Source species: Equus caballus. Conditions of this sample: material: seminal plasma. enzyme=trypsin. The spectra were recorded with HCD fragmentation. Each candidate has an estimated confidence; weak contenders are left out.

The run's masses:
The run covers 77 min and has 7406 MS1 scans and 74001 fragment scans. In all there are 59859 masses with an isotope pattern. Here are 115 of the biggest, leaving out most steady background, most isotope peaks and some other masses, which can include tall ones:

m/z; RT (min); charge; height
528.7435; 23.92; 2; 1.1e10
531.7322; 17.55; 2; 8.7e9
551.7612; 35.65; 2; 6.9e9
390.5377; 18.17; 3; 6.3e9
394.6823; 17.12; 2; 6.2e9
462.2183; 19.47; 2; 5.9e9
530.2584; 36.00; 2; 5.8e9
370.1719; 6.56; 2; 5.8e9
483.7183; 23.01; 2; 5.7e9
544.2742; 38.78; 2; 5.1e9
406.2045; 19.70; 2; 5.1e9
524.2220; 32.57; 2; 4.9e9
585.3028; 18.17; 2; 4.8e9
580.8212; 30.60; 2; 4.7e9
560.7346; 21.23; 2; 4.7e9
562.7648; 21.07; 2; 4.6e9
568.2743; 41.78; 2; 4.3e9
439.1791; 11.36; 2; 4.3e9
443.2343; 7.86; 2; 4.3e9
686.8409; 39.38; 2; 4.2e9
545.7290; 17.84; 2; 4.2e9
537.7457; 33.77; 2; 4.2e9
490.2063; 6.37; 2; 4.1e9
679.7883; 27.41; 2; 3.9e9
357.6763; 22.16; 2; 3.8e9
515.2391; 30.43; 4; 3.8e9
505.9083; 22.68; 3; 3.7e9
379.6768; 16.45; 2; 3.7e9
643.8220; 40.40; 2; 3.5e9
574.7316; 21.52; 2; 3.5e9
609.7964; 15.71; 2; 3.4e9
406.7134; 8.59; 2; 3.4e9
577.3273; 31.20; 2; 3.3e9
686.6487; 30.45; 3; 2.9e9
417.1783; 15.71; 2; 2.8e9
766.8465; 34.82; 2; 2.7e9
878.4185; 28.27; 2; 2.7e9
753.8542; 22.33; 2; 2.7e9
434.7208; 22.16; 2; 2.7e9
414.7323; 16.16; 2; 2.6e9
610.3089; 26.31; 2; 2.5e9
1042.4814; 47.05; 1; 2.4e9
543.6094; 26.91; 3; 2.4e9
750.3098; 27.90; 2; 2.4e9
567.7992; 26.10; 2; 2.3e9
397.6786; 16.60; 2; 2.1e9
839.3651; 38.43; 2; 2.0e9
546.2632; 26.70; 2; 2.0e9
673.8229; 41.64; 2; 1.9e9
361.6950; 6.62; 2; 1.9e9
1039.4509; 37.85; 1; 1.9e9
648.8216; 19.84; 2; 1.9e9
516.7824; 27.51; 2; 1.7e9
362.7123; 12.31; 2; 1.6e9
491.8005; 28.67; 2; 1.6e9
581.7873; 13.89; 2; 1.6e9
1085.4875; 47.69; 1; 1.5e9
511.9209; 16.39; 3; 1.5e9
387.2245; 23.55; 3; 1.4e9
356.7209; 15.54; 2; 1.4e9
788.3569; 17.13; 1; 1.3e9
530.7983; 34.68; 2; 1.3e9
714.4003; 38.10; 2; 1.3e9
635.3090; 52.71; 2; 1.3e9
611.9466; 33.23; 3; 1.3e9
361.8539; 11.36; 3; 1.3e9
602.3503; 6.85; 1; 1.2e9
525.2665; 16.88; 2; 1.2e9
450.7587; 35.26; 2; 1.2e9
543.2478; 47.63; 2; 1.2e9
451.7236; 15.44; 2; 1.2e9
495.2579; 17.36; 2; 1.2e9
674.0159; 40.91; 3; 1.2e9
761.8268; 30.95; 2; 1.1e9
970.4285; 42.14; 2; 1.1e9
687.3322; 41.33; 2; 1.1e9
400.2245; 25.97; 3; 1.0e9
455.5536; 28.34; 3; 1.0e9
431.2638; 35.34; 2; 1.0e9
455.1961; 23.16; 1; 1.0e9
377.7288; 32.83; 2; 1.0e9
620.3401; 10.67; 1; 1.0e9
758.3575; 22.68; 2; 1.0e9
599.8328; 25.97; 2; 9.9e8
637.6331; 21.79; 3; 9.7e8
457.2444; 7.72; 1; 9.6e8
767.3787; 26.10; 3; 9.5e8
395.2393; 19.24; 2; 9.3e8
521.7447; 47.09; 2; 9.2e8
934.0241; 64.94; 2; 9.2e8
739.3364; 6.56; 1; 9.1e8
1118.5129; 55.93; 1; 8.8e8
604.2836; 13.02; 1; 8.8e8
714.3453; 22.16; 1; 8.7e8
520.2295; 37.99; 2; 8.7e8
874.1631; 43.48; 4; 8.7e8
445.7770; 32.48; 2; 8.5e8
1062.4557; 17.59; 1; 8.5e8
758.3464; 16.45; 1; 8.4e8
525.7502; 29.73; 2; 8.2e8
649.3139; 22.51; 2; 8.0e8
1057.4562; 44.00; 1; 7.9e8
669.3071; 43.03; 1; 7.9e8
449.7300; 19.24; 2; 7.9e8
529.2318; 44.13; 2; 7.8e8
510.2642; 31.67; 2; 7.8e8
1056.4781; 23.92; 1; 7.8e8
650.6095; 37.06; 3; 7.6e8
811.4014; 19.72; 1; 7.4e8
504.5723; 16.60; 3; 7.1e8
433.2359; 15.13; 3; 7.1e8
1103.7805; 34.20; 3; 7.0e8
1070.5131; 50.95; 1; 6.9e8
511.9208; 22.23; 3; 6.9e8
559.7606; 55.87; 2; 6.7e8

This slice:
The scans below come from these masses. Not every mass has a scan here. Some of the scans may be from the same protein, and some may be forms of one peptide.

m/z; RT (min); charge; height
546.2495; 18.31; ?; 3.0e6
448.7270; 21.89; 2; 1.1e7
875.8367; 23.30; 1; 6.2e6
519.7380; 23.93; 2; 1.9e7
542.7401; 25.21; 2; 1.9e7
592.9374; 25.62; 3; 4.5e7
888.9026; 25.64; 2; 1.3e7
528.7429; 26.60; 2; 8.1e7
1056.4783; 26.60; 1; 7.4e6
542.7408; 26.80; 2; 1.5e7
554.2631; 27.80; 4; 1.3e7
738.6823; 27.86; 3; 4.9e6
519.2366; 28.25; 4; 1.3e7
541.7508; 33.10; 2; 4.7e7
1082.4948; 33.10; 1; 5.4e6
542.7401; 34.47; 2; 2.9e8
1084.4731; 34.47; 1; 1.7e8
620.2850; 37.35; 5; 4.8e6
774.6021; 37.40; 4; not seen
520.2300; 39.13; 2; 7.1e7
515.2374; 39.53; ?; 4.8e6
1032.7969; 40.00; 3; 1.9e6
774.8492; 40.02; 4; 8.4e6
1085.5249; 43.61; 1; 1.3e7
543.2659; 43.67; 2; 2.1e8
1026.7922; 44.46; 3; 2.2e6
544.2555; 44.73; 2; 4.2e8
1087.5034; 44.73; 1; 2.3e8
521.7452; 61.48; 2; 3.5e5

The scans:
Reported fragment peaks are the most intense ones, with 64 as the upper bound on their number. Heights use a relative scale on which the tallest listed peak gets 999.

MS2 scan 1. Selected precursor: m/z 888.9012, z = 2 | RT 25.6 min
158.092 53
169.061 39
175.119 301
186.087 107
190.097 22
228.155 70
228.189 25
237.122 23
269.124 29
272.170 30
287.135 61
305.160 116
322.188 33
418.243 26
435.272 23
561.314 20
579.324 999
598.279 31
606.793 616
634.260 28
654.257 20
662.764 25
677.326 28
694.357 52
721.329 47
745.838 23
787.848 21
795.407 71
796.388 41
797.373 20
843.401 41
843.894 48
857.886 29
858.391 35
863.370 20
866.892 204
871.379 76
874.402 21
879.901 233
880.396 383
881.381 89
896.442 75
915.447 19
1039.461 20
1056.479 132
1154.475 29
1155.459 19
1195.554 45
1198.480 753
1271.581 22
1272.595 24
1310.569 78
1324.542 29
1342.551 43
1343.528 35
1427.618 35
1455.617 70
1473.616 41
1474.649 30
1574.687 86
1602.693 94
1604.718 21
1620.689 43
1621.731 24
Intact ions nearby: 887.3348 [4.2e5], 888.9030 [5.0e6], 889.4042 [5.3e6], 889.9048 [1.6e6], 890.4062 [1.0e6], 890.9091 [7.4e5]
Proposed peptide: GQTYDRC[Carbamidomethyl]TTDGSLFR (confident)
Protein: Seminal plasma protein HSP-1 (P81121)
Peak annotations: a2 = 158.092, b2-NH3 = 169.061, y1 = 175.119, b2 = 186.087, b3-H2O = 269.124, b3 = 287.135, y2-NH3 = 305.160, y2 = 322.188, y3-NH3 = 418.243, y3 = 435.272, y5-H2O = 561.314, y5 = 579.324, y10-NH3++ = 598.279, y10++ = 606.793, b12-H2O++ = 662.764, y6-NH3 = 677.326, y6 = 694.357, b6 = 721.329, y12++ = 745.838, y13-NH3++ = 787.848, y7 = 795.407, precursor-H2O++ = 879.901, precursor-NH3++ = 880.396, y8 = 896.442, y9-NH3 = 1039.461, y9 = 1056.479, y10-NH3 = 1195.554, b10 = 1198.480, y11-NH3 = 1310.569, a13 = 1427.618, b13 = 1455.617, y13-NH3 = 1574.687, b14 = 1602.693

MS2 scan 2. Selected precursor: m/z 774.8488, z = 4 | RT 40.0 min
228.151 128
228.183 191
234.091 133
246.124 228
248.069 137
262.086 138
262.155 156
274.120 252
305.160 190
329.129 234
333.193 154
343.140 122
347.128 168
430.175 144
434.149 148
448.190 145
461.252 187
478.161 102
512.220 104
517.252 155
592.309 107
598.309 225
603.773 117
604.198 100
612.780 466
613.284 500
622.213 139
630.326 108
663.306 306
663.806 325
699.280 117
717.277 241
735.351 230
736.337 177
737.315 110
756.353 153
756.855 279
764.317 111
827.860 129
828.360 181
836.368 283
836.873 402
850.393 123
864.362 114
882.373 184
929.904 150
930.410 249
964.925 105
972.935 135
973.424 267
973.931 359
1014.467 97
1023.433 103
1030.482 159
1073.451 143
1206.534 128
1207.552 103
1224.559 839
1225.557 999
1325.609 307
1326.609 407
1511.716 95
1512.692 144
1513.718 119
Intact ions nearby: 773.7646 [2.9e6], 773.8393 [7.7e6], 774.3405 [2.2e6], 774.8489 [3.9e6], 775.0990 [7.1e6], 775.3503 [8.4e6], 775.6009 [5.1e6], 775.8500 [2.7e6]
Proposed peptide: C[Carbamidomethyl]TTDGSLFR[Deamidated]ISWC[Carbamidomethyl]SVTPNYDHHGAWK (doubtful); else C[Carbamidomethyl]TTDGSLFRISWC[Carbamidomethyl]SVTPN[Deamidated]YDHHGAWK (doubtful)
Positional isomers that this scan does not fully resolve.
Protein: Seminal plasma protein HSP-1 (P81121), if the peptide is right
Peak annotations (first sequence): a2 = 234.091, internal SW-CO = 246.124, internal C[Carbamidomethyl]S = 248.069, b2 = 262.086, internal SW = 274.120, internal FR[Deamidated] = 305.160, y2 = 333.193, internal SWC[Carbamidomethyl] = 434.149, internal C[Carbamidomethyl]SVT = 448.190, y4 = 461.252, b4 = 478.161, y5 = 598.309, y10-H2O++ = 603.773, b6-H2O = 604.198, y10++ = 612.780, y10++ iso1 = 613.284, b6 = 622.213, y11++ = 663.306, y11++ iso1 = 663.806, b7-H2O = 717.277, y13++ = 756.353, y13++ iso1 = 756.855, internal PNYDHH = 764.317, b14-H2O++ = 827.860, b14-NH3++ = 828.360, y14++ = 836.368, b14++ = 836.873, y7 = 850.393, b8-H2O = 864.362, b8 = 882.373, y16++ = 972.935, y10-H2O = 1206.534, y10 = 1224.559, y10 iso1 = 1225.557, y11 = 1325.609, y11 iso1 = 1326.609, y13 = 1511.716

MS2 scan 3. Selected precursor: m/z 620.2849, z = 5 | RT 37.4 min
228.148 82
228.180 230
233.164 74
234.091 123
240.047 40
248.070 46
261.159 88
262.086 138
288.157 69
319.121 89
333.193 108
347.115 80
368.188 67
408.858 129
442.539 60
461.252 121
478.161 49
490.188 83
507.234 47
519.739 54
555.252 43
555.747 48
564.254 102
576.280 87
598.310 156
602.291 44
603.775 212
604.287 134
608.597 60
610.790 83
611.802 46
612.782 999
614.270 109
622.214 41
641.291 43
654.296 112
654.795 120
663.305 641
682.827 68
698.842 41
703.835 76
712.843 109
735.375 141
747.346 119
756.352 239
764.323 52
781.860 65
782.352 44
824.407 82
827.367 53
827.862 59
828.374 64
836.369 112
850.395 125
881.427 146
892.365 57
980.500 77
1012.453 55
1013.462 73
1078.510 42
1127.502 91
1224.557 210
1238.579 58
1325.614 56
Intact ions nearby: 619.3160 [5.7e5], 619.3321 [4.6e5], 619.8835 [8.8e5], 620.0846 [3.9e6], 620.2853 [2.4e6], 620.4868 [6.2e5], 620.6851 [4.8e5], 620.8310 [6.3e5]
Proposed peptide: C[Carbamidomethyl]TTDGSLFRISWC[Carbamidomethyl]SVTPNYDHHGAWK picked at isotope +2 (confident)
Protein: Seminal plasma protein HSP-1 (P81121)
Peak annotations: internal LF-CO = 233.164, a2 = 234.091, internal C[Carbamidomethyl]S = 248.070, internal LF = 261.159, b2 = 262.086, internal SVT = 288.157, internal WC[Carbamidomethyl]-CO = 319.121, y2 = 333.193, internal WC[Carbamidomethyl] = 347.115, y6++ = 368.188, y10+++ = 408.858, y11+++ = 442.539, y4 = 461.252, b4 = 478.161, y8++ = 507.234, b9++ = 519.739, y9-H2O++ = 555.252, y9-NH3++ = 555.747, y9++ = 564.254, b10++ = 576.280, y5 = 598.310, y10-H2O++ = 603.775, b11-H2O++ = 610.790, y10++ = 612.782, b6 = 622.214, y11-H2O++ = 654.296, y11-NH3++ = 654.795, y11++ = 663.305, b12-H2O++ = 703.835, b12++ = 712.843, y6 = 735.375, y13-H2O++ = 747.346, y13++ = 756.352, b14-H2O++ = 827.367, b14-NH3++ = 827.862, b14++ = 836.369, y7 = 850.395, y8 = 1013.462, y9 = 1127.502, y10 = 1224.557, b11 = 1238.579, y11 = 1325.614

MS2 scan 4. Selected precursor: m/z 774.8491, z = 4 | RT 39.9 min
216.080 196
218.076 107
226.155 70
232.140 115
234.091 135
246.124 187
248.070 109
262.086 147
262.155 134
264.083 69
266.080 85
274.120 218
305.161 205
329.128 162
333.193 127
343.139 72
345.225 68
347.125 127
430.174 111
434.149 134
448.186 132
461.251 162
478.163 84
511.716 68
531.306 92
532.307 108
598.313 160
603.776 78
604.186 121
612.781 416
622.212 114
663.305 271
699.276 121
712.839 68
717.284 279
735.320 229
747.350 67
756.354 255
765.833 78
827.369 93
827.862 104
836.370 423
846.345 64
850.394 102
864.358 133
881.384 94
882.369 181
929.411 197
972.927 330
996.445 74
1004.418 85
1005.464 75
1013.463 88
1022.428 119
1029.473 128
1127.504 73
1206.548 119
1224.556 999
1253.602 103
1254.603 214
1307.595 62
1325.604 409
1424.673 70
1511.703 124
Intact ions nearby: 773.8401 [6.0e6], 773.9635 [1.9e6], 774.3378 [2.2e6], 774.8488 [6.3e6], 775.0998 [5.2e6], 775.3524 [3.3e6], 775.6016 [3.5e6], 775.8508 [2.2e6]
Proposed peptide: C[Carbamidomethyl]TTDGSLFRISWC[Carbamidomethyl]SVTPNYDHHGAWK picked at isotope +1 (fairly confident)
Protein: Seminal plasma protein HSP-1 (P81121)
Peak annotations: a2 = 234.091, internal SW-CO = 246.124, internal C[Carbamidomethyl]S = 248.070, b2 = 262.086, internal SW = 274.120, y2 = 333.193, internal SWC[Carbamidomethyl] = 434.149, internal C[Carbamidomethyl]SVT = 448.186, y4 = 461.251, b4 = 478.163, y5 = 598.313, y10-H2O++ = 603.776, y10++ = 612.781, b6 = 622.212, y11++ = 663.305, b12++ = 712.839, b7-H2O = 717.284, y13-H2O++ = 747.350, y13++ = 756.354, b14-H2O++ = 827.369, b14-NH3++ = 827.862, b14++ = 836.370, y7 = 850.394, b8-H2O = 864.358, b8 = 882.369, y15++ = 929.411, y16++ = 972.927, y8 = 1013.463, y17++ = 1029.473, y9 = 1127.504, y10-H2O = 1206.548, y10 = 1224.556, y11-H2O = 1307.595, y11 = 1325.604, b12 = 1424.673, y13 = 1511.703

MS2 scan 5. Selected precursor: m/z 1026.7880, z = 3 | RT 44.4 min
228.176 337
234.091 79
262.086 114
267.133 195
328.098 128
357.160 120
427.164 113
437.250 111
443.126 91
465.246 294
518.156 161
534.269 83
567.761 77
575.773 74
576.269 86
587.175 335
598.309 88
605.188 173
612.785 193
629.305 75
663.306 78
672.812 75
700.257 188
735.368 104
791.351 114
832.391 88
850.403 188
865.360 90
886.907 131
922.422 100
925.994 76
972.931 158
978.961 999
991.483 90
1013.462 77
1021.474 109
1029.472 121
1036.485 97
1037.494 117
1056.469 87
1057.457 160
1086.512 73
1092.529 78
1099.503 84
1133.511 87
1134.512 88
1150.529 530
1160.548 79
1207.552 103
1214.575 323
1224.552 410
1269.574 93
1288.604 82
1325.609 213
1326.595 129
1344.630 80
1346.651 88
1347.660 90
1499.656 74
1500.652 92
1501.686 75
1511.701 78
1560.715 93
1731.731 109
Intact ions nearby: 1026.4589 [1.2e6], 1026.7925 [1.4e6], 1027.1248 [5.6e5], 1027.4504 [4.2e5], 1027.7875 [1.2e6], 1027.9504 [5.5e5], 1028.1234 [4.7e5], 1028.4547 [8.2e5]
Proposed peptide: C[Pyro-carbamidomethyl]TTDGSLFRISWC[Carbamidomethyl]SVTPNYDHHGAWK (tentative)
Protein: Seminal plasma protein HSP-1 (P81121), if the peptide is right
Peak annotations: b3-H2O = 328.098, b4-H2O = 443.126, b5 = 518.156, b10++ = 567.761, b6-H2O = 587.175, y5 = 598.309, b6 = 605.188, y10++ = 612.785, y11++ = 663.306, b7-H2O = 700.257, y6 = 735.368, y7-H2O = 832.391, y7 = 850.403, y16++ = 972.931, y8 = 1013.462, y17++ = 1029.472, b10 = 1134.512, y10 = 1224.552, y11 = 1325.609, y13 = 1511.701

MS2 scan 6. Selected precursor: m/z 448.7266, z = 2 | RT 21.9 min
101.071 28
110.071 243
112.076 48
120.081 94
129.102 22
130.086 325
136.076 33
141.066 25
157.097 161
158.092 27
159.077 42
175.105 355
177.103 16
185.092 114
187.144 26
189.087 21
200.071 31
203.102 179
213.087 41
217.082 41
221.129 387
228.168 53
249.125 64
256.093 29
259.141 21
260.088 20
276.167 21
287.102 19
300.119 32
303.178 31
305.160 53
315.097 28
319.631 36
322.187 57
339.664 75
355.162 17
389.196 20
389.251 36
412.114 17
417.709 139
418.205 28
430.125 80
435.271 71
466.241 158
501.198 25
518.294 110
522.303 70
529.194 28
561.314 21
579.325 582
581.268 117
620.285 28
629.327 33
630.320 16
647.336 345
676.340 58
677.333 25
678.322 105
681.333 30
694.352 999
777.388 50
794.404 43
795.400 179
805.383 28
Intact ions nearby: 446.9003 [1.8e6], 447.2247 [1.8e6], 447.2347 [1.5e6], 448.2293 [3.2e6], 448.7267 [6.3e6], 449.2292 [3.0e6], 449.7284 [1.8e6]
Against scan 1, this peptide measures about 880.35 Da lighter. Shared peaks include that scan's y2, y3, y5, y6 and y7.
Proposed peptide: TTDGSLFR (confident)
Protein: Seminal plasma protein HSP-1 (P81121)
Peak annotations: imm(F) = 120.081, y1-NH3 = 158.092, a2 = 175.105, b2-H2O = 185.092, internal TD-CO = 189.087, b2 = 203.102, internal TD = 217.082, internal DGS = 260.088, b3-H2O = 300.119, y2-NH3 = 305.160, y2 = 322.187, y7-H2O++ = 389.196, y3 = 435.271, y4 = 522.303, y5-H2O = 561.314, y5 = 579.325, y6-H2O = 676.340, y6 = 694.352, y7-H2O = 777.388, y7 = 795.400

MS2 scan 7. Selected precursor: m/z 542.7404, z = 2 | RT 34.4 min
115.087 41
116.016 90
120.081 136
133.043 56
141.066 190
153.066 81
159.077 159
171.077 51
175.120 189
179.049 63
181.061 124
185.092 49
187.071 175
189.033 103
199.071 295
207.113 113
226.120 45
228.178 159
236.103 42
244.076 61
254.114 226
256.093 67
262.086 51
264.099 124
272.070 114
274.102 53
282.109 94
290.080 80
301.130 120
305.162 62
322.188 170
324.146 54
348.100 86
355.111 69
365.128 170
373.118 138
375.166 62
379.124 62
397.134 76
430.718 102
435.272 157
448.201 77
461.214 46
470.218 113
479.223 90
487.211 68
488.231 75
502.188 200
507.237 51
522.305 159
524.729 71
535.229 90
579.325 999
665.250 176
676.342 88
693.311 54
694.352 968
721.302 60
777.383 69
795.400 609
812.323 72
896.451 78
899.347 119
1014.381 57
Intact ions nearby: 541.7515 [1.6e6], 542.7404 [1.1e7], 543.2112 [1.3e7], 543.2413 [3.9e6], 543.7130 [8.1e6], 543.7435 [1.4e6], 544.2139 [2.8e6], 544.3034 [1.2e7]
Relative to scan 6, the neutral mass is about 188.03 Da heavier. Shared peaks include that scan's y2, y3, y4, y5, y6 and y7.
Proposed peptide: [Formyl]-C[Carbamidomethyl]TTDGSLFR (fairly confident)
Protein: Seminal plasma protein HSP-1 (P81121)
Peak annotations: imm(F) = 120.081, imm(C(cam)) = 133.043, y1 = 175.120, b1 = 189.033, internal TDG-H2O = 256.093, a2 = 262.086, b2-H2O = 272.070, internal TDG = 274.102, b2 = 290.080, y2-NH3 = 305.162, y2 = 322.188, b3-H2O = 373.118, y3 = 435.272, y4 = 522.305, y5 = 579.325, y6-H2O = 676.342, y6 = 694.352, y7-H2O = 777.383, y7 = 795.400, y8 = 896.451

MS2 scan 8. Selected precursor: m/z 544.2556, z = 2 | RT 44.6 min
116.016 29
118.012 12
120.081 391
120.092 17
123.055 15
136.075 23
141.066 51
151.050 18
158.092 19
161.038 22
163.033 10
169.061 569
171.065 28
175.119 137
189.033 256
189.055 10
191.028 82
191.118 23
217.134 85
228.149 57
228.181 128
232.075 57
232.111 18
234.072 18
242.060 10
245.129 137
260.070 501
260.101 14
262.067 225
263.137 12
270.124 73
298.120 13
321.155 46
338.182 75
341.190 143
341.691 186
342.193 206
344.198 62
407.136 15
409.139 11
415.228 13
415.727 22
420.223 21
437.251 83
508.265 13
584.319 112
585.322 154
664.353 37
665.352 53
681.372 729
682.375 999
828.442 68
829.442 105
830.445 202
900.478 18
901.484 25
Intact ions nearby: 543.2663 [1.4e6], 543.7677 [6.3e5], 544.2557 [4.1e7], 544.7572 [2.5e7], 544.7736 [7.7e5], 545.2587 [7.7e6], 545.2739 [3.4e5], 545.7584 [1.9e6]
Proposed peptide: [Formyl]-C[Carbamidomethyl]AFPFVYR (fairly confident)
Protein: Seminal plasma protein HSP-1 (P81121)
Peak annotations: imm(F) = 120.081, imm(Y) = 136.075, y1-NH3 = 158.092, a1 = 161.038, y1 = 175.119, b1 = 189.033, internal FP-CO = 217.134, a2 = 232.075, b2-H2O = 242.060, internal FP = 245.129, b2 = 260.070, internal VY = 263.137, y2-NH3 = 321.155, y2 = 338.182, y5++ = 341.190, internal PFV = 344.198, b3 = 407.136, y3-NH3 = 420.223, y3 = 437.251, y4 = 584.319, y5 = 681.372, y6 = 828.442

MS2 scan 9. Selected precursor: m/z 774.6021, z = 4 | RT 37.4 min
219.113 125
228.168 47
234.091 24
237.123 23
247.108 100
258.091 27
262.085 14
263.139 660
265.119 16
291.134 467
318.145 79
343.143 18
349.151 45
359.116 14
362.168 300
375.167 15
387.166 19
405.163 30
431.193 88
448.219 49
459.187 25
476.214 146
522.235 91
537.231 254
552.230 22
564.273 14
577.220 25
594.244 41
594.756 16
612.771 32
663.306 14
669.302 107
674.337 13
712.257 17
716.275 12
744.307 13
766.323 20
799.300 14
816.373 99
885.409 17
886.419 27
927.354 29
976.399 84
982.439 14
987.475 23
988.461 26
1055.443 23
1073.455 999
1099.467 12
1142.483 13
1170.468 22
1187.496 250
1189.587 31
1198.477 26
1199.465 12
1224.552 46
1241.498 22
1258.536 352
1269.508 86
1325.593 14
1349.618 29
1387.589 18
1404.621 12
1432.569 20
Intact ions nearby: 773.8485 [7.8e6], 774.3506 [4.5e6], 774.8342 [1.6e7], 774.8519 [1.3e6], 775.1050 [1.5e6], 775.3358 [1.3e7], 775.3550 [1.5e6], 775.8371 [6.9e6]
Proposed peptide: C[Carbamidomethyl]TTDGSLFRISWC[Carbamidomethyl]SVTPNYDHHGAWK (tentative)
Protein: Seminal plasma protein HSP-1 (P81121), if the peptide is right
Peak annotations: a2 = 234.091, b2 = 262.085, y10++ = 612.771, y11++ = 663.306, y10 = 1224.552, y11 = 1325.593

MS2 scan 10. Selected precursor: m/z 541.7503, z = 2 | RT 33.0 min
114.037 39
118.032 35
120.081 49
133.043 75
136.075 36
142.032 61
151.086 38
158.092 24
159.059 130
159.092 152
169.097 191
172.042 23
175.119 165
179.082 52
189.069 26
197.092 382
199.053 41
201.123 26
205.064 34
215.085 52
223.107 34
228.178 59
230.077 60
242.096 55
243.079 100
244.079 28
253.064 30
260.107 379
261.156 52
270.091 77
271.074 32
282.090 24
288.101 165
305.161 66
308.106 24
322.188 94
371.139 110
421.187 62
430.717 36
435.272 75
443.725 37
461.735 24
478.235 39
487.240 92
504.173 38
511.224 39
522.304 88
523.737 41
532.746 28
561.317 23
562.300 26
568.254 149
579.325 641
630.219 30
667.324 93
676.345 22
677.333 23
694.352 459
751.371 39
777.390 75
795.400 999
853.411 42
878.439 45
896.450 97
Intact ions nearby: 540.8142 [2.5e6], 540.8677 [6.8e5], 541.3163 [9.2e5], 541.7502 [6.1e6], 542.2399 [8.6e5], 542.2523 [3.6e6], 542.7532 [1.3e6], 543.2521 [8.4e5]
Against scan 7, the neutral mass is about 1.98 Da lighter. Recurring here: that scan's y1, y2, y3, y4, y5, y6, y7 and y8. Shifted by that mass: scan 7's b2 to 288.101.
Proposed peptide: [Delta:H(2)C(2)]-C[Carbamidomethyl]TTDGSLFR (fairly confident)
Protein: Seminal plasma protein HSP-1 (P81121)
Peak annotations: imm(F) = 120.081, imm(C(cam)) = 133.043, y1-NH3 = 158.092, a1 = 159.059, y1 = 175.119, internal SL = 201.123, a2 = 260.107, b2-H2O = 270.091, b2 = 288.101, y2-NH3 = 305.161, y2 = 322.188, b3-H2O = 371.139, y3 = 435.272, b4 = 504.173, y4 = 522.304, precursor-H2O++ = 532.746, y5-H2O = 561.317, y5-NH3 = 562.300, y5 = 579.325, b6-H2O = 630.219, y6-H2O = 676.345, y6 = 694.352, y7-H2O = 777.390, y7 = 795.400, y8-H2O = 878.439, y8 = 896.450

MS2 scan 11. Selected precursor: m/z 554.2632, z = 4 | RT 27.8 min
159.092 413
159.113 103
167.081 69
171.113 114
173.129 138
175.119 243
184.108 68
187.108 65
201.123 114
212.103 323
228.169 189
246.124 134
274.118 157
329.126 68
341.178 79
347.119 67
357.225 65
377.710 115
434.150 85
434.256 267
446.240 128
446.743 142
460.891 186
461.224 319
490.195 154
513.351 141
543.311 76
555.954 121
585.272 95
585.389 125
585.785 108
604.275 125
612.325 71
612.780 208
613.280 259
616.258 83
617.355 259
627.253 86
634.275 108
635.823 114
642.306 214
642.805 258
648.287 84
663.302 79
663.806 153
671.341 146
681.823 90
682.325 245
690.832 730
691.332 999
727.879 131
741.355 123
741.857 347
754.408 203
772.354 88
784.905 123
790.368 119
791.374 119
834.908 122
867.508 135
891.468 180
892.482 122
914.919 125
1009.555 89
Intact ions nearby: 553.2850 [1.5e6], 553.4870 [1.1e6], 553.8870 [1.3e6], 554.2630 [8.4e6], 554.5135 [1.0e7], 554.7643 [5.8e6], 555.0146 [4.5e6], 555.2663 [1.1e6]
Proposed peptide: none found

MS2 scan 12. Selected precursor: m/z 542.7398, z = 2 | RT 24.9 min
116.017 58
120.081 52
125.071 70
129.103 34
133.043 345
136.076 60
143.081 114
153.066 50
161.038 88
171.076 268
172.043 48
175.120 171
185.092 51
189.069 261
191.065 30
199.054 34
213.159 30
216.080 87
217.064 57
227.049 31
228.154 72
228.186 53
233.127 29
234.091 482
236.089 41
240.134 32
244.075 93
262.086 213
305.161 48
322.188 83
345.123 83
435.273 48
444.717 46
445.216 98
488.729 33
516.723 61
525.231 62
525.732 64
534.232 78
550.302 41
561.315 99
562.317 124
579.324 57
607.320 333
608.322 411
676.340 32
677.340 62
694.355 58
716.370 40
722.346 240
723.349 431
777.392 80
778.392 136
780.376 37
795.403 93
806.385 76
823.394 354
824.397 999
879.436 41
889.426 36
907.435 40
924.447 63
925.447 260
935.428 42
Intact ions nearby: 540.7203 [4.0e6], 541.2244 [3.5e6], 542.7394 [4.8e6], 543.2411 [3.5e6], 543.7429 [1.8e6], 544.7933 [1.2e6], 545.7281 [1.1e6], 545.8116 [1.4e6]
The same precursor as scan 7, but 9 min earlier. A modification may sit on another residue here, which would move the fragments between the two sites. Recurring here: that scan's y1, y2 and y3.
Proposed peptide: C[Carbamidomethyl]TTDGS[Formyl]LFR (fairly confident)
Protein: Seminal plasma protein HSP-1 (P81121)
Peak annotations: imm(F) = 120.081, a1 = 133.043, y1 = 175.120, a2 = 234.091, b2-H2O = 244.075, b2 = 262.086, y2-NH3 = 305.161, y2 = 322.188, b3-H2O = 345.123, y3 = 435.273, precursor-NH3++ = 534.232, y4 = 550.302, y5 = 607.320, y6 = 722.346, y7 = 823.394, y8 = 924.447

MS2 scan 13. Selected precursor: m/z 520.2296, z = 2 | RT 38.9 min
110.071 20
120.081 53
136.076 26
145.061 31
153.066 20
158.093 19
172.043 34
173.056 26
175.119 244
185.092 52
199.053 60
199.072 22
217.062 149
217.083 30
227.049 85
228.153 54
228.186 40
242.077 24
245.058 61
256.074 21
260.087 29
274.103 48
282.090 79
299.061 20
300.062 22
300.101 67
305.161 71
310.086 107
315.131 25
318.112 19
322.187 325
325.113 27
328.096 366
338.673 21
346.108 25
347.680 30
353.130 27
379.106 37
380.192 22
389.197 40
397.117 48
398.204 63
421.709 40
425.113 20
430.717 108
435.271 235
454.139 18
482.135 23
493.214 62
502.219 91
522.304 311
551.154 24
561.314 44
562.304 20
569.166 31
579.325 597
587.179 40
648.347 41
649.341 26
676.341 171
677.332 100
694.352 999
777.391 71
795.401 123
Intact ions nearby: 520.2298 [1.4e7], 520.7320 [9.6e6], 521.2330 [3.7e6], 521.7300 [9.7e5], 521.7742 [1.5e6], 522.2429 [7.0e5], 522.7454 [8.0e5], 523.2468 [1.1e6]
Against scan 10, the neutral mass is about 43.04 Da lighter. Shared peaks include scan 10's y1, y2, y3, y4, y5, y6 and y7. Shifted by that mass: that scan's b2 to 245.058.
Proposed peptide: C[Pyro-carbamidomethyl]TTDGSLFR (leaning)
Protein: Seminal plasma protein HSP-1 (P81121), if the peptide is right
Peak annotations: imm(F) = 120.081, internal GS = 145.061, y1-NH3 = 158.093, internal DG = 173.056, y1 = 175.119, internal TD-H2O = 199.072, a2 = 217.062, internal TD = 217.083, b2-H2O = 227.049, internal DGS-H2O = 242.077, b2 = 245.058, internal DGS = 260.087, internal TDG = 274.103, y2-NH3 = 305.161, a3 = 318.112, y2 = 322.187, b3-H2O = 328.096, y6-H2O++ = 338.673, b3 = 346.108, y6++ = 347.680, y7-H2O++ = 389.197, y7++ = 398.204, y3 = 435.271, y4 = 522.304, y5-H2O = 561.314, y5-NH3 = 562.304, y5 = 579.325, b6-H2O = 587.179, y6-H2O = 676.341, y6-NH3 = 677.332, y6 = 694.352, y7-H2O = 777.391, y7 = 795.401

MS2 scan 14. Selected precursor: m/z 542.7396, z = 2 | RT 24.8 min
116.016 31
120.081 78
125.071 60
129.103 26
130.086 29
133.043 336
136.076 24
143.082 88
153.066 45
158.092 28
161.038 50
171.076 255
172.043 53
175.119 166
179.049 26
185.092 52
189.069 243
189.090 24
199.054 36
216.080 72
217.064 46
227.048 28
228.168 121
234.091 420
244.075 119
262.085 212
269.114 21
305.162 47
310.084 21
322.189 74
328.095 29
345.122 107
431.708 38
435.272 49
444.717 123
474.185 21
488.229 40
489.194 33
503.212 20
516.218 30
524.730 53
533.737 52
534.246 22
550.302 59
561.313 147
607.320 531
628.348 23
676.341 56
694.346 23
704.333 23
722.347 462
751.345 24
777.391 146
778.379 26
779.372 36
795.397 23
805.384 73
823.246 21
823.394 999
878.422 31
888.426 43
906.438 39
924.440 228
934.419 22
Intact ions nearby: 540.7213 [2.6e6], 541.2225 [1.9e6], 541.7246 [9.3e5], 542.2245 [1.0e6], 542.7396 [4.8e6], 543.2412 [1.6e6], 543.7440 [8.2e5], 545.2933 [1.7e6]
The same precursor as scan 12 and at about the same time. Shared peaks include that scan's y1, y2, y3, y4, y5, y6, y7 and y8.
Proposed peptide: C[Carbamidomethyl]TTDGS[Formyl]LFR (fairly confident)
Protein: Seminal plasma protein HSP-1 (P81121)
Peak annotations: imm(F) = 120.081, a1 = 133.043, y1-NH3 = 158.092, y1 = 175.119, a2 = 234.091, b2-H2O = 244.075, b2 = 262.085, y2-NH3 = 305.162, y2 = 322.189, b3-H2O = 345.122, y3 = 435.272, precursor-H2O++ = 533.737, y4 = 550.302, y5 = 607.320, y6-H2O = 704.333, y6 = 722.347, y7-H2O = 805.384, y7 = 823.394, y8-H2O = 906.438, y8 = 924.440

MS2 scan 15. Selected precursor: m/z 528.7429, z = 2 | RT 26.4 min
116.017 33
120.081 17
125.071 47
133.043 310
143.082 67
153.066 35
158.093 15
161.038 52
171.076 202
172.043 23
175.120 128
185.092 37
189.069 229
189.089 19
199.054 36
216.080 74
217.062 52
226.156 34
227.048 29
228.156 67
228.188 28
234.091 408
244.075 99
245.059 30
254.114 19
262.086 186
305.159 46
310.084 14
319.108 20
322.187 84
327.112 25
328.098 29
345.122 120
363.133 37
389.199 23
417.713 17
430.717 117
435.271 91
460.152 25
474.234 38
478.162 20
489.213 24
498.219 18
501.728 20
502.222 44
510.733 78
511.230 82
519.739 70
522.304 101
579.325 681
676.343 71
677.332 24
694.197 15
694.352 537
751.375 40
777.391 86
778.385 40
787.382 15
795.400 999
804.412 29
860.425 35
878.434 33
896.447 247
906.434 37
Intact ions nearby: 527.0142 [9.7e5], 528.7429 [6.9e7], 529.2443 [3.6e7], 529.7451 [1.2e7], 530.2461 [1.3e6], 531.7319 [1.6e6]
Against scan 10, the neutral mass is about 26.01 Da lighter. Shared peaks include scan 10's y1, y2, y3, y4, y5, y6, y7 and y8. Moved by the same mass: that scan's b2 to 262.086, b4 to 478.162.
Proposed peptide: C[Carbamidomethyl]TTDGSLFR (confident)
Protein: Seminal plasma protein HSP-1 (P81121)
Peak annotations: imm(F) = 120.081, a1 = 133.043, y1-NH3 = 158.093, y1 = 175.120, a2 = 234.091, b2-H2O = 244.075, b2 = 262.086, y2-NH3 = 305.159, y2 = 322.187, b3-H2O = 345.122, b3 = 363.133, y7-H2O++ = 389.199, y3 = 435.271, b4-H2O = 460.152, b4 = 478.162, precursor-H2O++ = 519.739, y4 = 522.304, y5 = 579.325, y6-H2O = 676.343, y6-NH3 = 677.332, y6 = 694.352, y7-H2O = 777.391, y7 = 795.400, y8-H2O = 878.434, y8 = 896.447

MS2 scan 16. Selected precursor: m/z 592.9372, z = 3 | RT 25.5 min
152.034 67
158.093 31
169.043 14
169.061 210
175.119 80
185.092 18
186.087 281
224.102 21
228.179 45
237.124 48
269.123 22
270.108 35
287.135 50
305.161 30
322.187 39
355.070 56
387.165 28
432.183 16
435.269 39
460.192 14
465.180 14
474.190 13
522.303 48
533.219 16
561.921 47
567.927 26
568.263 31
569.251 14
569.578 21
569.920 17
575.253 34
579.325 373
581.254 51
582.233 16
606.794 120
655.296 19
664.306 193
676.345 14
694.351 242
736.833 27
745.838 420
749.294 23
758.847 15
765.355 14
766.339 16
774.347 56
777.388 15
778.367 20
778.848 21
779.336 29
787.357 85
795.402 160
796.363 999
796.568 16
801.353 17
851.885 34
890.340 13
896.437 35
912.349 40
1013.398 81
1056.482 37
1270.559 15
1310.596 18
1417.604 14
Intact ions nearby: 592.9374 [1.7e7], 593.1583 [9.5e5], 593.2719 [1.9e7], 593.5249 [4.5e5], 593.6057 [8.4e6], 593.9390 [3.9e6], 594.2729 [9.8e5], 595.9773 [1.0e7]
Same neutral mass as scan 1, in a different charge state and at about the same time. Shared peaks include that scan's y2, y3, y5, y6, y7, y9, y10++ and y12++.
Proposed peptide: GQTYDRC[Carbamidomethyl]TTDGSLFR (confident)
Protein: Seminal plasma protein HSP-1 (P81121)
Peak annotations: a2 = 158.093, b2-NH3 = 169.061, y1 = 175.119, b2 = 186.087, b3-H2O = 269.123, b3-NH3 = 270.108, b3 = 287.135, y2-NH3 = 305.161, y2 = 322.187, b4-H2O = 432.183, y3 = 435.269, y4 = 522.303, b9-H2O++ = 533.219, y5 = 579.325, y10++ = 606.794, y11-H2O++ = 655.296, y11++ = 664.306, y6-H2O = 676.345, y6 = 694.351, y12-H2O++ = 736.833, y12++ = 745.838, y7-H2O = 777.388, y7-NH3 = 778.367, y13-H2O++ = 787.357, y7 = 795.402, y13++ = 796.363, y14-NH3++ = 851.885, y9 = 1056.482

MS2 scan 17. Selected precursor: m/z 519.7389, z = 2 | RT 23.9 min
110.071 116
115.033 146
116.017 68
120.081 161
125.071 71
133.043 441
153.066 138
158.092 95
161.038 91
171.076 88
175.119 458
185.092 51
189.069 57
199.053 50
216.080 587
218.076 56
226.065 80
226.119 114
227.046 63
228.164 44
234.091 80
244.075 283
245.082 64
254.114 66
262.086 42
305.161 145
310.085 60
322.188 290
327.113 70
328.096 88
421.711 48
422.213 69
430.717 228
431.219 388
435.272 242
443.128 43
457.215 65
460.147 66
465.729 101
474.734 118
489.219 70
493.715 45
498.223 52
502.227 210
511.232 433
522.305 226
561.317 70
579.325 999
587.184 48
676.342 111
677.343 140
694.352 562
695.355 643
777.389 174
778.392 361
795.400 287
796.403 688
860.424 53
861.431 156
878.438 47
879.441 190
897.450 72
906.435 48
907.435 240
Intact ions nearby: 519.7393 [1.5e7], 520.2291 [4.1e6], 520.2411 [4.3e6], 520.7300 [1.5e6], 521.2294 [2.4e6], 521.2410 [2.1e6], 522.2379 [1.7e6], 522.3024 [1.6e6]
Relative to scan 15, this peptide measures about 18.01 Da lighter. Shared peaks include that scan's y1, y2, y3, y4, y5, y6 and y7. Moved by the same mass: that scan's b2 to 244.075, b4 to 460.147, y8 to 878.438.
Proposed peptide: C[Carbamidomethyl]T[Dehydrated]TDGSLFR (fairly confident); else C[Carbamidomethyl]TT[Dehydrated]DGSLFR (doubtful)
Positional isomers that this scan does not fully resolve.
Protein: Seminal plasma protein HSP-1 (P81121)
Peak annotations (first sequence): imm(F) = 120.081, a1 = 133.043, y1-NH3 = 158.092, y1 = 175.119, internal T[Dehydrated]T = 185.092, a2 = 216.080, b2-H2O = 226.065, b2 = 244.075, y2-NH3 = 305.161, y2 = 322.188, b3-H2O = 327.113, y8-H2O++ = 430.717, y3 = 435.272, b4 = 460.147, y4 = 522.305, y5-H2O = 561.317, y5 = 579.325, y6-H2O = 676.342, y6 = 694.352, y7-H2O = 777.389, y7 = 795.400, y8-H2O = 860.424, y8 = 878.438

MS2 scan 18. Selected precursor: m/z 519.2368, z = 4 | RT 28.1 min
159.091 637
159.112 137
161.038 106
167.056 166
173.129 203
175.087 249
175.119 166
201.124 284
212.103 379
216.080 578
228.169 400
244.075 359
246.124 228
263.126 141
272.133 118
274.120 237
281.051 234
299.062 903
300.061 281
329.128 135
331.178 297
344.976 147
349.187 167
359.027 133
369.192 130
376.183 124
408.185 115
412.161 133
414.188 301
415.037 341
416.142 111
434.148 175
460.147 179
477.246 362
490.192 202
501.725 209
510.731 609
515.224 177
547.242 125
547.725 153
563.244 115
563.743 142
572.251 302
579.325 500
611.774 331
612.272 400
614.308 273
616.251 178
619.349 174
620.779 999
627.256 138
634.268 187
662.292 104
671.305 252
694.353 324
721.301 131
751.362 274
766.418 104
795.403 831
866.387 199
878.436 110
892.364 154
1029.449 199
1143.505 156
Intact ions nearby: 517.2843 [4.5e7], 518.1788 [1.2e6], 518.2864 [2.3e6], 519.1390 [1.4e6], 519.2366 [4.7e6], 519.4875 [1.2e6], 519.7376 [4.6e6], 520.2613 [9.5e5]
Proposed peptide: ISWC[Carbamidomethyl]SVTPNYDHHGAW[Oxidation]K (leaning)
Protein: Seminal plasma protein HSP-1 (P81121), if the peptide is right
Peak annotations: imm(W) = 159.091, a2 = 173.129, b2 = 201.124, y2-H2O = 331.178, y2 = 349.187, b3-H2O = 369.192, y6++ = 376.183, y10+++ = 414.188, internal SWC[Carbamidomethyl]-H2O = 416.142, internal SWC[Carbamidomethyl] = 434.148, y4 = 477.246, internal PNYD = 490.192, y8++ = 515.224, b4 = 547.242, y14+++ = 563.244, y9-NH3++ = 563.743, y9++ = 572.251, y10-H2O++ = 611.774, y10-NH3++ = 612.272, y5 = 614.308, b5-H2O = 616.251, y10++ = 620.779, internal PNYDH = 627.256, b5 = 634.268, y11-H2O++ = 662.292, y11++ = 671.305, y6 = 751.362, y7 = 866.387, y8 = 1029.449, y9 = 1143.505

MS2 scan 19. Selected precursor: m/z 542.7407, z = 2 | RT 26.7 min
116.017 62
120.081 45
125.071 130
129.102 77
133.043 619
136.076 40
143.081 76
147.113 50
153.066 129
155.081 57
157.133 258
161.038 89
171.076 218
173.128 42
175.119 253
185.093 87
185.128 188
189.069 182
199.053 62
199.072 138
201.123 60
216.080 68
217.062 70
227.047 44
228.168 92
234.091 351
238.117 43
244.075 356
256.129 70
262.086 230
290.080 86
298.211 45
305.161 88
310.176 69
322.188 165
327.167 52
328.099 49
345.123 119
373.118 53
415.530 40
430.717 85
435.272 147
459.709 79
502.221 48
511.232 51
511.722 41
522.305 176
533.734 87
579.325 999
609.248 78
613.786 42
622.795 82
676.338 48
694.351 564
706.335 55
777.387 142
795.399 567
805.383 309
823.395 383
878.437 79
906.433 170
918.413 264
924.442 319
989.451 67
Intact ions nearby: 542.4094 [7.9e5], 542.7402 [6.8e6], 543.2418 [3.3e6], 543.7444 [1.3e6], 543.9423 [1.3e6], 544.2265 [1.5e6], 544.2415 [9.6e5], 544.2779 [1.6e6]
Same precursor as scan 7, but 8 min earlier. A modification may sit on another residue here, which would move the fragments between the two sites. The peaks in common include that scan's y1, y2, y3, y4, y5 and y6.
Proposed peptide: C[Carbamidomethyl]TT[Formyl]DGSLFR (fairly confident)
Protein: Seminal plasma protein HSP-1 (P81121)
Peak annotations: imm(F) = 120.081, a1 = 133.043, internal SL-CO = 173.128, y1 = 175.119, internal SL = 201.123, a2 = 234.091, b2-H2O = 244.075, b2 = 262.086, y2-NH3 = 305.161, y2 = 322.188, b3-H2O = 373.118, y3 = 435.272, y4 = 522.305, precursor-H2O++ = 533.734, y5 = 579.325, y6-H2O = 676.338, y6 = 694.351, y7-H2O = 805.383, y7 = 823.395, y8-H2O = 906.433, y8 = 924.442

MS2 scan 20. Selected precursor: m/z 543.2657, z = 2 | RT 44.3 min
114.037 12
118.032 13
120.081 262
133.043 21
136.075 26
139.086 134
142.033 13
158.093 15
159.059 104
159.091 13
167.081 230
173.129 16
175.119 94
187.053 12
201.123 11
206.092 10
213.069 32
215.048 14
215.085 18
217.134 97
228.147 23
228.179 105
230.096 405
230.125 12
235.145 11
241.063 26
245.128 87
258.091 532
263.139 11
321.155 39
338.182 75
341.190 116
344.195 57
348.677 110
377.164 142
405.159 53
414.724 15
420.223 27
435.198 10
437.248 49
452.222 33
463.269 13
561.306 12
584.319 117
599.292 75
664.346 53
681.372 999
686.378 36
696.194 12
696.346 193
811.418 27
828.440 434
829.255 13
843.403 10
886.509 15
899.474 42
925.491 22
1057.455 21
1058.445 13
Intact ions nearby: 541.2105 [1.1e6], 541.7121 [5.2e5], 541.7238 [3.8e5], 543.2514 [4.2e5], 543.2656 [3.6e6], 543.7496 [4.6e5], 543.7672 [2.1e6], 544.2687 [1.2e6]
Compared with scan 8, this peptide measures about 1.98 Da lighter. The peaks in common include scan 8's y1, y2, y3, y4, y5, y5++ and y6. Shifted by that mass: scan 8's b1 to 187.053, b2 to 258.091, b3 to 405.159.
Proposed peptide: [Delta:H(2)C(2)]-C[Carbamidomethyl]AFPFVYR (fairly confident)
Protein: Seminal plasma protein HSP-1 (P81121)
Peak annotations: imm(F) = 120.081, imm(C(cam)) = 133.043, imm(Y) = 136.075, y1-NH3 = 158.093, a1 = 159.059, y1 = 175.119, b1 = 187.053, internal FP-CO = 217.134, a2 = 230.096, internal VY-CO = 235.145, internal FP = 245.128, b2 = 258.091, internal VY = 263.139, y2-NH3 = 321.155, y2 = 338.182, y5++ = 341.190, internal PFV = 344.195, a3 = 377.164, b3 = 405.159, y6++ = 414.724, y3-NH3 = 420.223, y3 = 437.248, y4 = 584.319, y5-NH3 = 664.346, y5 = 681.372, y6-NH3 = 811.418, y6 = 828.440, y7 = 899.474

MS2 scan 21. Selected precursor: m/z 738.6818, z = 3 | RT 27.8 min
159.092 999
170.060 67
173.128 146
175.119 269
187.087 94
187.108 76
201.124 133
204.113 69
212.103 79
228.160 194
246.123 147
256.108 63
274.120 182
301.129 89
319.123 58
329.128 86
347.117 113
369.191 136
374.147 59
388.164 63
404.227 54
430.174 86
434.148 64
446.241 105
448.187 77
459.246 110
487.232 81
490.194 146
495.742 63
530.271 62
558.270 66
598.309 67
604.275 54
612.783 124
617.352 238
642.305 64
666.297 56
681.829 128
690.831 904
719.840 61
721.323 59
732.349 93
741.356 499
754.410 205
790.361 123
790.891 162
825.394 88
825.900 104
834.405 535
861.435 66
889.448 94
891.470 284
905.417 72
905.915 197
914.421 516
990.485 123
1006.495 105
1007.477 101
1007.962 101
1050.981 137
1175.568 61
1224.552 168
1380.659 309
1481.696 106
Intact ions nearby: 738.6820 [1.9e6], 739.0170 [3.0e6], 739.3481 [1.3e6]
Proposed peptide: no confident match

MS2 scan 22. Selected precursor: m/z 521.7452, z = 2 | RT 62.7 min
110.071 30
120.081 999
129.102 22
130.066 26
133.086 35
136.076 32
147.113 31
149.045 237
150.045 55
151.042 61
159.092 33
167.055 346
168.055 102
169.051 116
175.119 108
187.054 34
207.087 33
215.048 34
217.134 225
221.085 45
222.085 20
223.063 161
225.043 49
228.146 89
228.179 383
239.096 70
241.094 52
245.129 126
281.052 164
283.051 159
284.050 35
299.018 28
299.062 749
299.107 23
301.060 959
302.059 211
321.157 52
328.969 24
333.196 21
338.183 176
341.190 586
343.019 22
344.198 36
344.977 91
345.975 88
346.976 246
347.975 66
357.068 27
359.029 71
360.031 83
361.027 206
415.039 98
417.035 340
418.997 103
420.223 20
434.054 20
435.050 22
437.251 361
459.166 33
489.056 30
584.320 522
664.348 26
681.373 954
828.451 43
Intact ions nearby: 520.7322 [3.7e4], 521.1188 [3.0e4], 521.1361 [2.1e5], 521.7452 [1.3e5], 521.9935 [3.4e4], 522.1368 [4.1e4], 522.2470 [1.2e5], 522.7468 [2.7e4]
Compared with scan 20, the neutral mass is about 43.04 Da lighter. The peaks in common include that scan's y1, y2, y3, y4, y5 and y5++. Shifted by that mass: that scan's b2 to 215.048.
Proposed peptide: C[Pyro-carbamidomethyl]AFPFVYR (leaning)
Protein: Seminal plasma protein HSP-1 (P81121), if the peptide is right
Peak annotations: imm(F) = 120.081, imm(Y) = 136.076, y1 = 175.119, a2 = 187.054, b2 = 215.048, y2-NH3 = 321.157, y2 = 338.183, y5++ = 341.190, internal PFV = 344.198, y3-NH3 = 420.223, y3 = 437.251, b4 = 459.166, y4 = 584.320, y5-NH3 = 664.348, y5 = 681.373

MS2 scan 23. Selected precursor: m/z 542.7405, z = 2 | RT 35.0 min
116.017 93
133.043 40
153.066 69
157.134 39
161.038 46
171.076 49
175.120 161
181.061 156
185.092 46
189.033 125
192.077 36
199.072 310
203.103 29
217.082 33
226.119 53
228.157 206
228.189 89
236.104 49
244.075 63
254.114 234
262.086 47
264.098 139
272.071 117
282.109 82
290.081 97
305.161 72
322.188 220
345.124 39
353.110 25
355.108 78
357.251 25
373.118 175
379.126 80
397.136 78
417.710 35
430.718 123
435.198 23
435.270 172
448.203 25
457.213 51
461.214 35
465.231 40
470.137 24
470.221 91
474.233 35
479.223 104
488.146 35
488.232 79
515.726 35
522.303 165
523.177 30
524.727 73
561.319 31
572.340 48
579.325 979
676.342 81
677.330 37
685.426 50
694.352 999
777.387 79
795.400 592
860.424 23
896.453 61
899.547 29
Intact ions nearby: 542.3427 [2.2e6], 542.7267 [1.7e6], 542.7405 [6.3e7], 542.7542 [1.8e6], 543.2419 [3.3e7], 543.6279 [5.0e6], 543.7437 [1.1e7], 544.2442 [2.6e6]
Same precursor as scan 7. Shared peaks include that scan's y1, y2, y3, y4, y5, y6, y7 and y8.
Proposed peptide: [Formyl]-C[Carbamidomethyl]TTDGSLFR (fairly confident)
Protein: Seminal plasma protein HSP-1 (P81121)
Peak annotations: imm(C(cam)) = 133.043, a1 = 161.038, y1 = 175.120, internal TT-H2O = 185.092, b1 = 189.033, internal TD-H2O = 199.072, internal TT = 203.103, internal TD = 217.082, a2 = 262.086, b2-H2O = 272.071, b2 = 290.081, y2-NH3 = 305.161, y2 = 322.188, b3-H2O = 373.118, y3 = 435.270, b4-H2O = 488.146, y4 = 522.303, y5-H2O = 561.319, y5 = 579.325, y6-H2O = 676.342, y6-NH3 = 677.330, y6 = 694.352, y7-H2O = 777.387, y7 = 795.400, y8 = 896.453

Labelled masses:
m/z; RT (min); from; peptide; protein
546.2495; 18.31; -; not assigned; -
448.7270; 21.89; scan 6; TTDGSLFR; Seminal plasma protein HSP-1 (P81121)
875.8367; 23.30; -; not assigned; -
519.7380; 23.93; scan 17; C[Carbamidomethyl]T[Dehydrated]TDGSLFR (site uncertain); Seminal plasma protein HSP-1 (P81121)
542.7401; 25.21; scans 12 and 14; C[Carbamidomethyl]TTDGS[Formyl]LFR; Seminal plasma protein HSP-1 (P81121)
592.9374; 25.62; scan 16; GQTYDRC[Carbamidomethyl]TTDGSLFR; Seminal plasma protein HSP-1 (P81121)
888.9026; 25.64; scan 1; GQTYDRC[Carbamidomethyl]TTDGSLFR; Seminal plasma protein HSP-1 (P81121)
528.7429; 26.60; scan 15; C[Carbamidomethyl]TTDGSLFR; Seminal plasma protein HSP-1 (P81121)
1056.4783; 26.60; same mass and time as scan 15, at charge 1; C[Carbamidomethyl]TTDGSLFR; Seminal plasma protein HSP-1 (P81121)
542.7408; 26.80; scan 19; C[Carbamidomethyl]TT[Formyl]DGSLFR; Seminal plasma protein HSP-1 (P81121)
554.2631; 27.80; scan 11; not assigned; -
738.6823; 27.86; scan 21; not assigned; -
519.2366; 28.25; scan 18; ISWC[Carbamidomethyl]SVTPNYDHHGAW[Oxidation]K (uncertain); Seminal plasma protein HSP-1 (P81121), if the peptide is right
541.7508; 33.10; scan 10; [Delta:H(2)C(2)]-C[Carbamidomethyl]TTDGSLFR; Seminal plasma protein HSP-1 (P81121)
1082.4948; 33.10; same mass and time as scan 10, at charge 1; [Delta:H(2)C(2)]-C[Carbamidomethyl]TTDGSLFR; Seminal plasma protein HSP-1 (P81121)
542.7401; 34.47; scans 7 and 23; [Formyl]-C[Carbamidomethyl]TTDGSLFR; Seminal plasma protein HSP-1 (P81121)
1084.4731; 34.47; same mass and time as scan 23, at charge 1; [Formyl]-C[Carbamidomethyl]TTDGSLFR; Seminal plasma protein HSP-1 (P81121)
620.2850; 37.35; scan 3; C[Carbamidomethyl]TTDGSLFRISWC[Carbamidomethyl]SVTPNYDHHGAWK picked at isotope +2; Seminal plasma protein HSP-1 (P81121)
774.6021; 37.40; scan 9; C[Carbamidomethyl]TTDGSLFRISWC[Carbamidomethyl]SVTPNYDHHGAWK (uncertain); Seminal plasma protein HSP-1 (P81121), if the peptide is right
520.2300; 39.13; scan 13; C[Pyro-carbamidomethyl]TTDGSLFR (uncertain); Seminal plasma protein HSP-1 (P81121), if the peptide is right
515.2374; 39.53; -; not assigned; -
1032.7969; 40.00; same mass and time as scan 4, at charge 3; C[Carbamidomethyl]TTDGSLFRISWC[Carbamidomethyl]SVTPNYDHHGAWK picked at isotope +1; Seminal plasma protein HSP-1 (P81121)
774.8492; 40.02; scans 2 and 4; C[Carbamidomethyl]TTDGSLFRISWC[Carbamidomethyl]SVTPNYDHHGAWK picked at isotope +1; Seminal plasma protein HSP-1 (P81121)
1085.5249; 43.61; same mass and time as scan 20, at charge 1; [Delta:H(2)C(2)]-C[Carbamidomethyl]AFPFVYR; Seminal plasma protein HSP-1 (P81121)
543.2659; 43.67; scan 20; [Delta:H(2)C(2)]-C[Carbamidomethyl]AFPFVYR; Seminal plasma protein HSP-1 (P81121)
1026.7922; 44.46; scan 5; C[Pyro-carbamidomethyl]TTDGSLFRISWC[Carbamidomethyl]SVTPNYDHHGAWK (only a guess); Seminal plasma protein HSP-1 (P81121), if the peptide is right
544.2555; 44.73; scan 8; [Formyl]-C[Carbamidomethyl]AFPFVYR; Seminal plasma protein HSP-1 (P81121)
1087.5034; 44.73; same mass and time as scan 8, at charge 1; [Formyl]-C[Carbamidomethyl]AFPFVYR; Seminal plasma protein HSP-1 (P81121)
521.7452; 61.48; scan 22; C[Pyro-carbamidomethyl]AFPFVYR (uncertain); Seminal plasma protein HSP-1 (P81121), if the peptide is right

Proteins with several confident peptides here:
- Scans 1, 3, 4, 6, 7, 8, 10, 12, 14, 15, 16, 17, 19, 20 and 23: 5 peptides of Seminal plasma protein HSP-1 (P81121). These scans cover residues 79-118 of its 120 residues. Scans 2, 5, 9, 13, 18 and 22 may belong here too.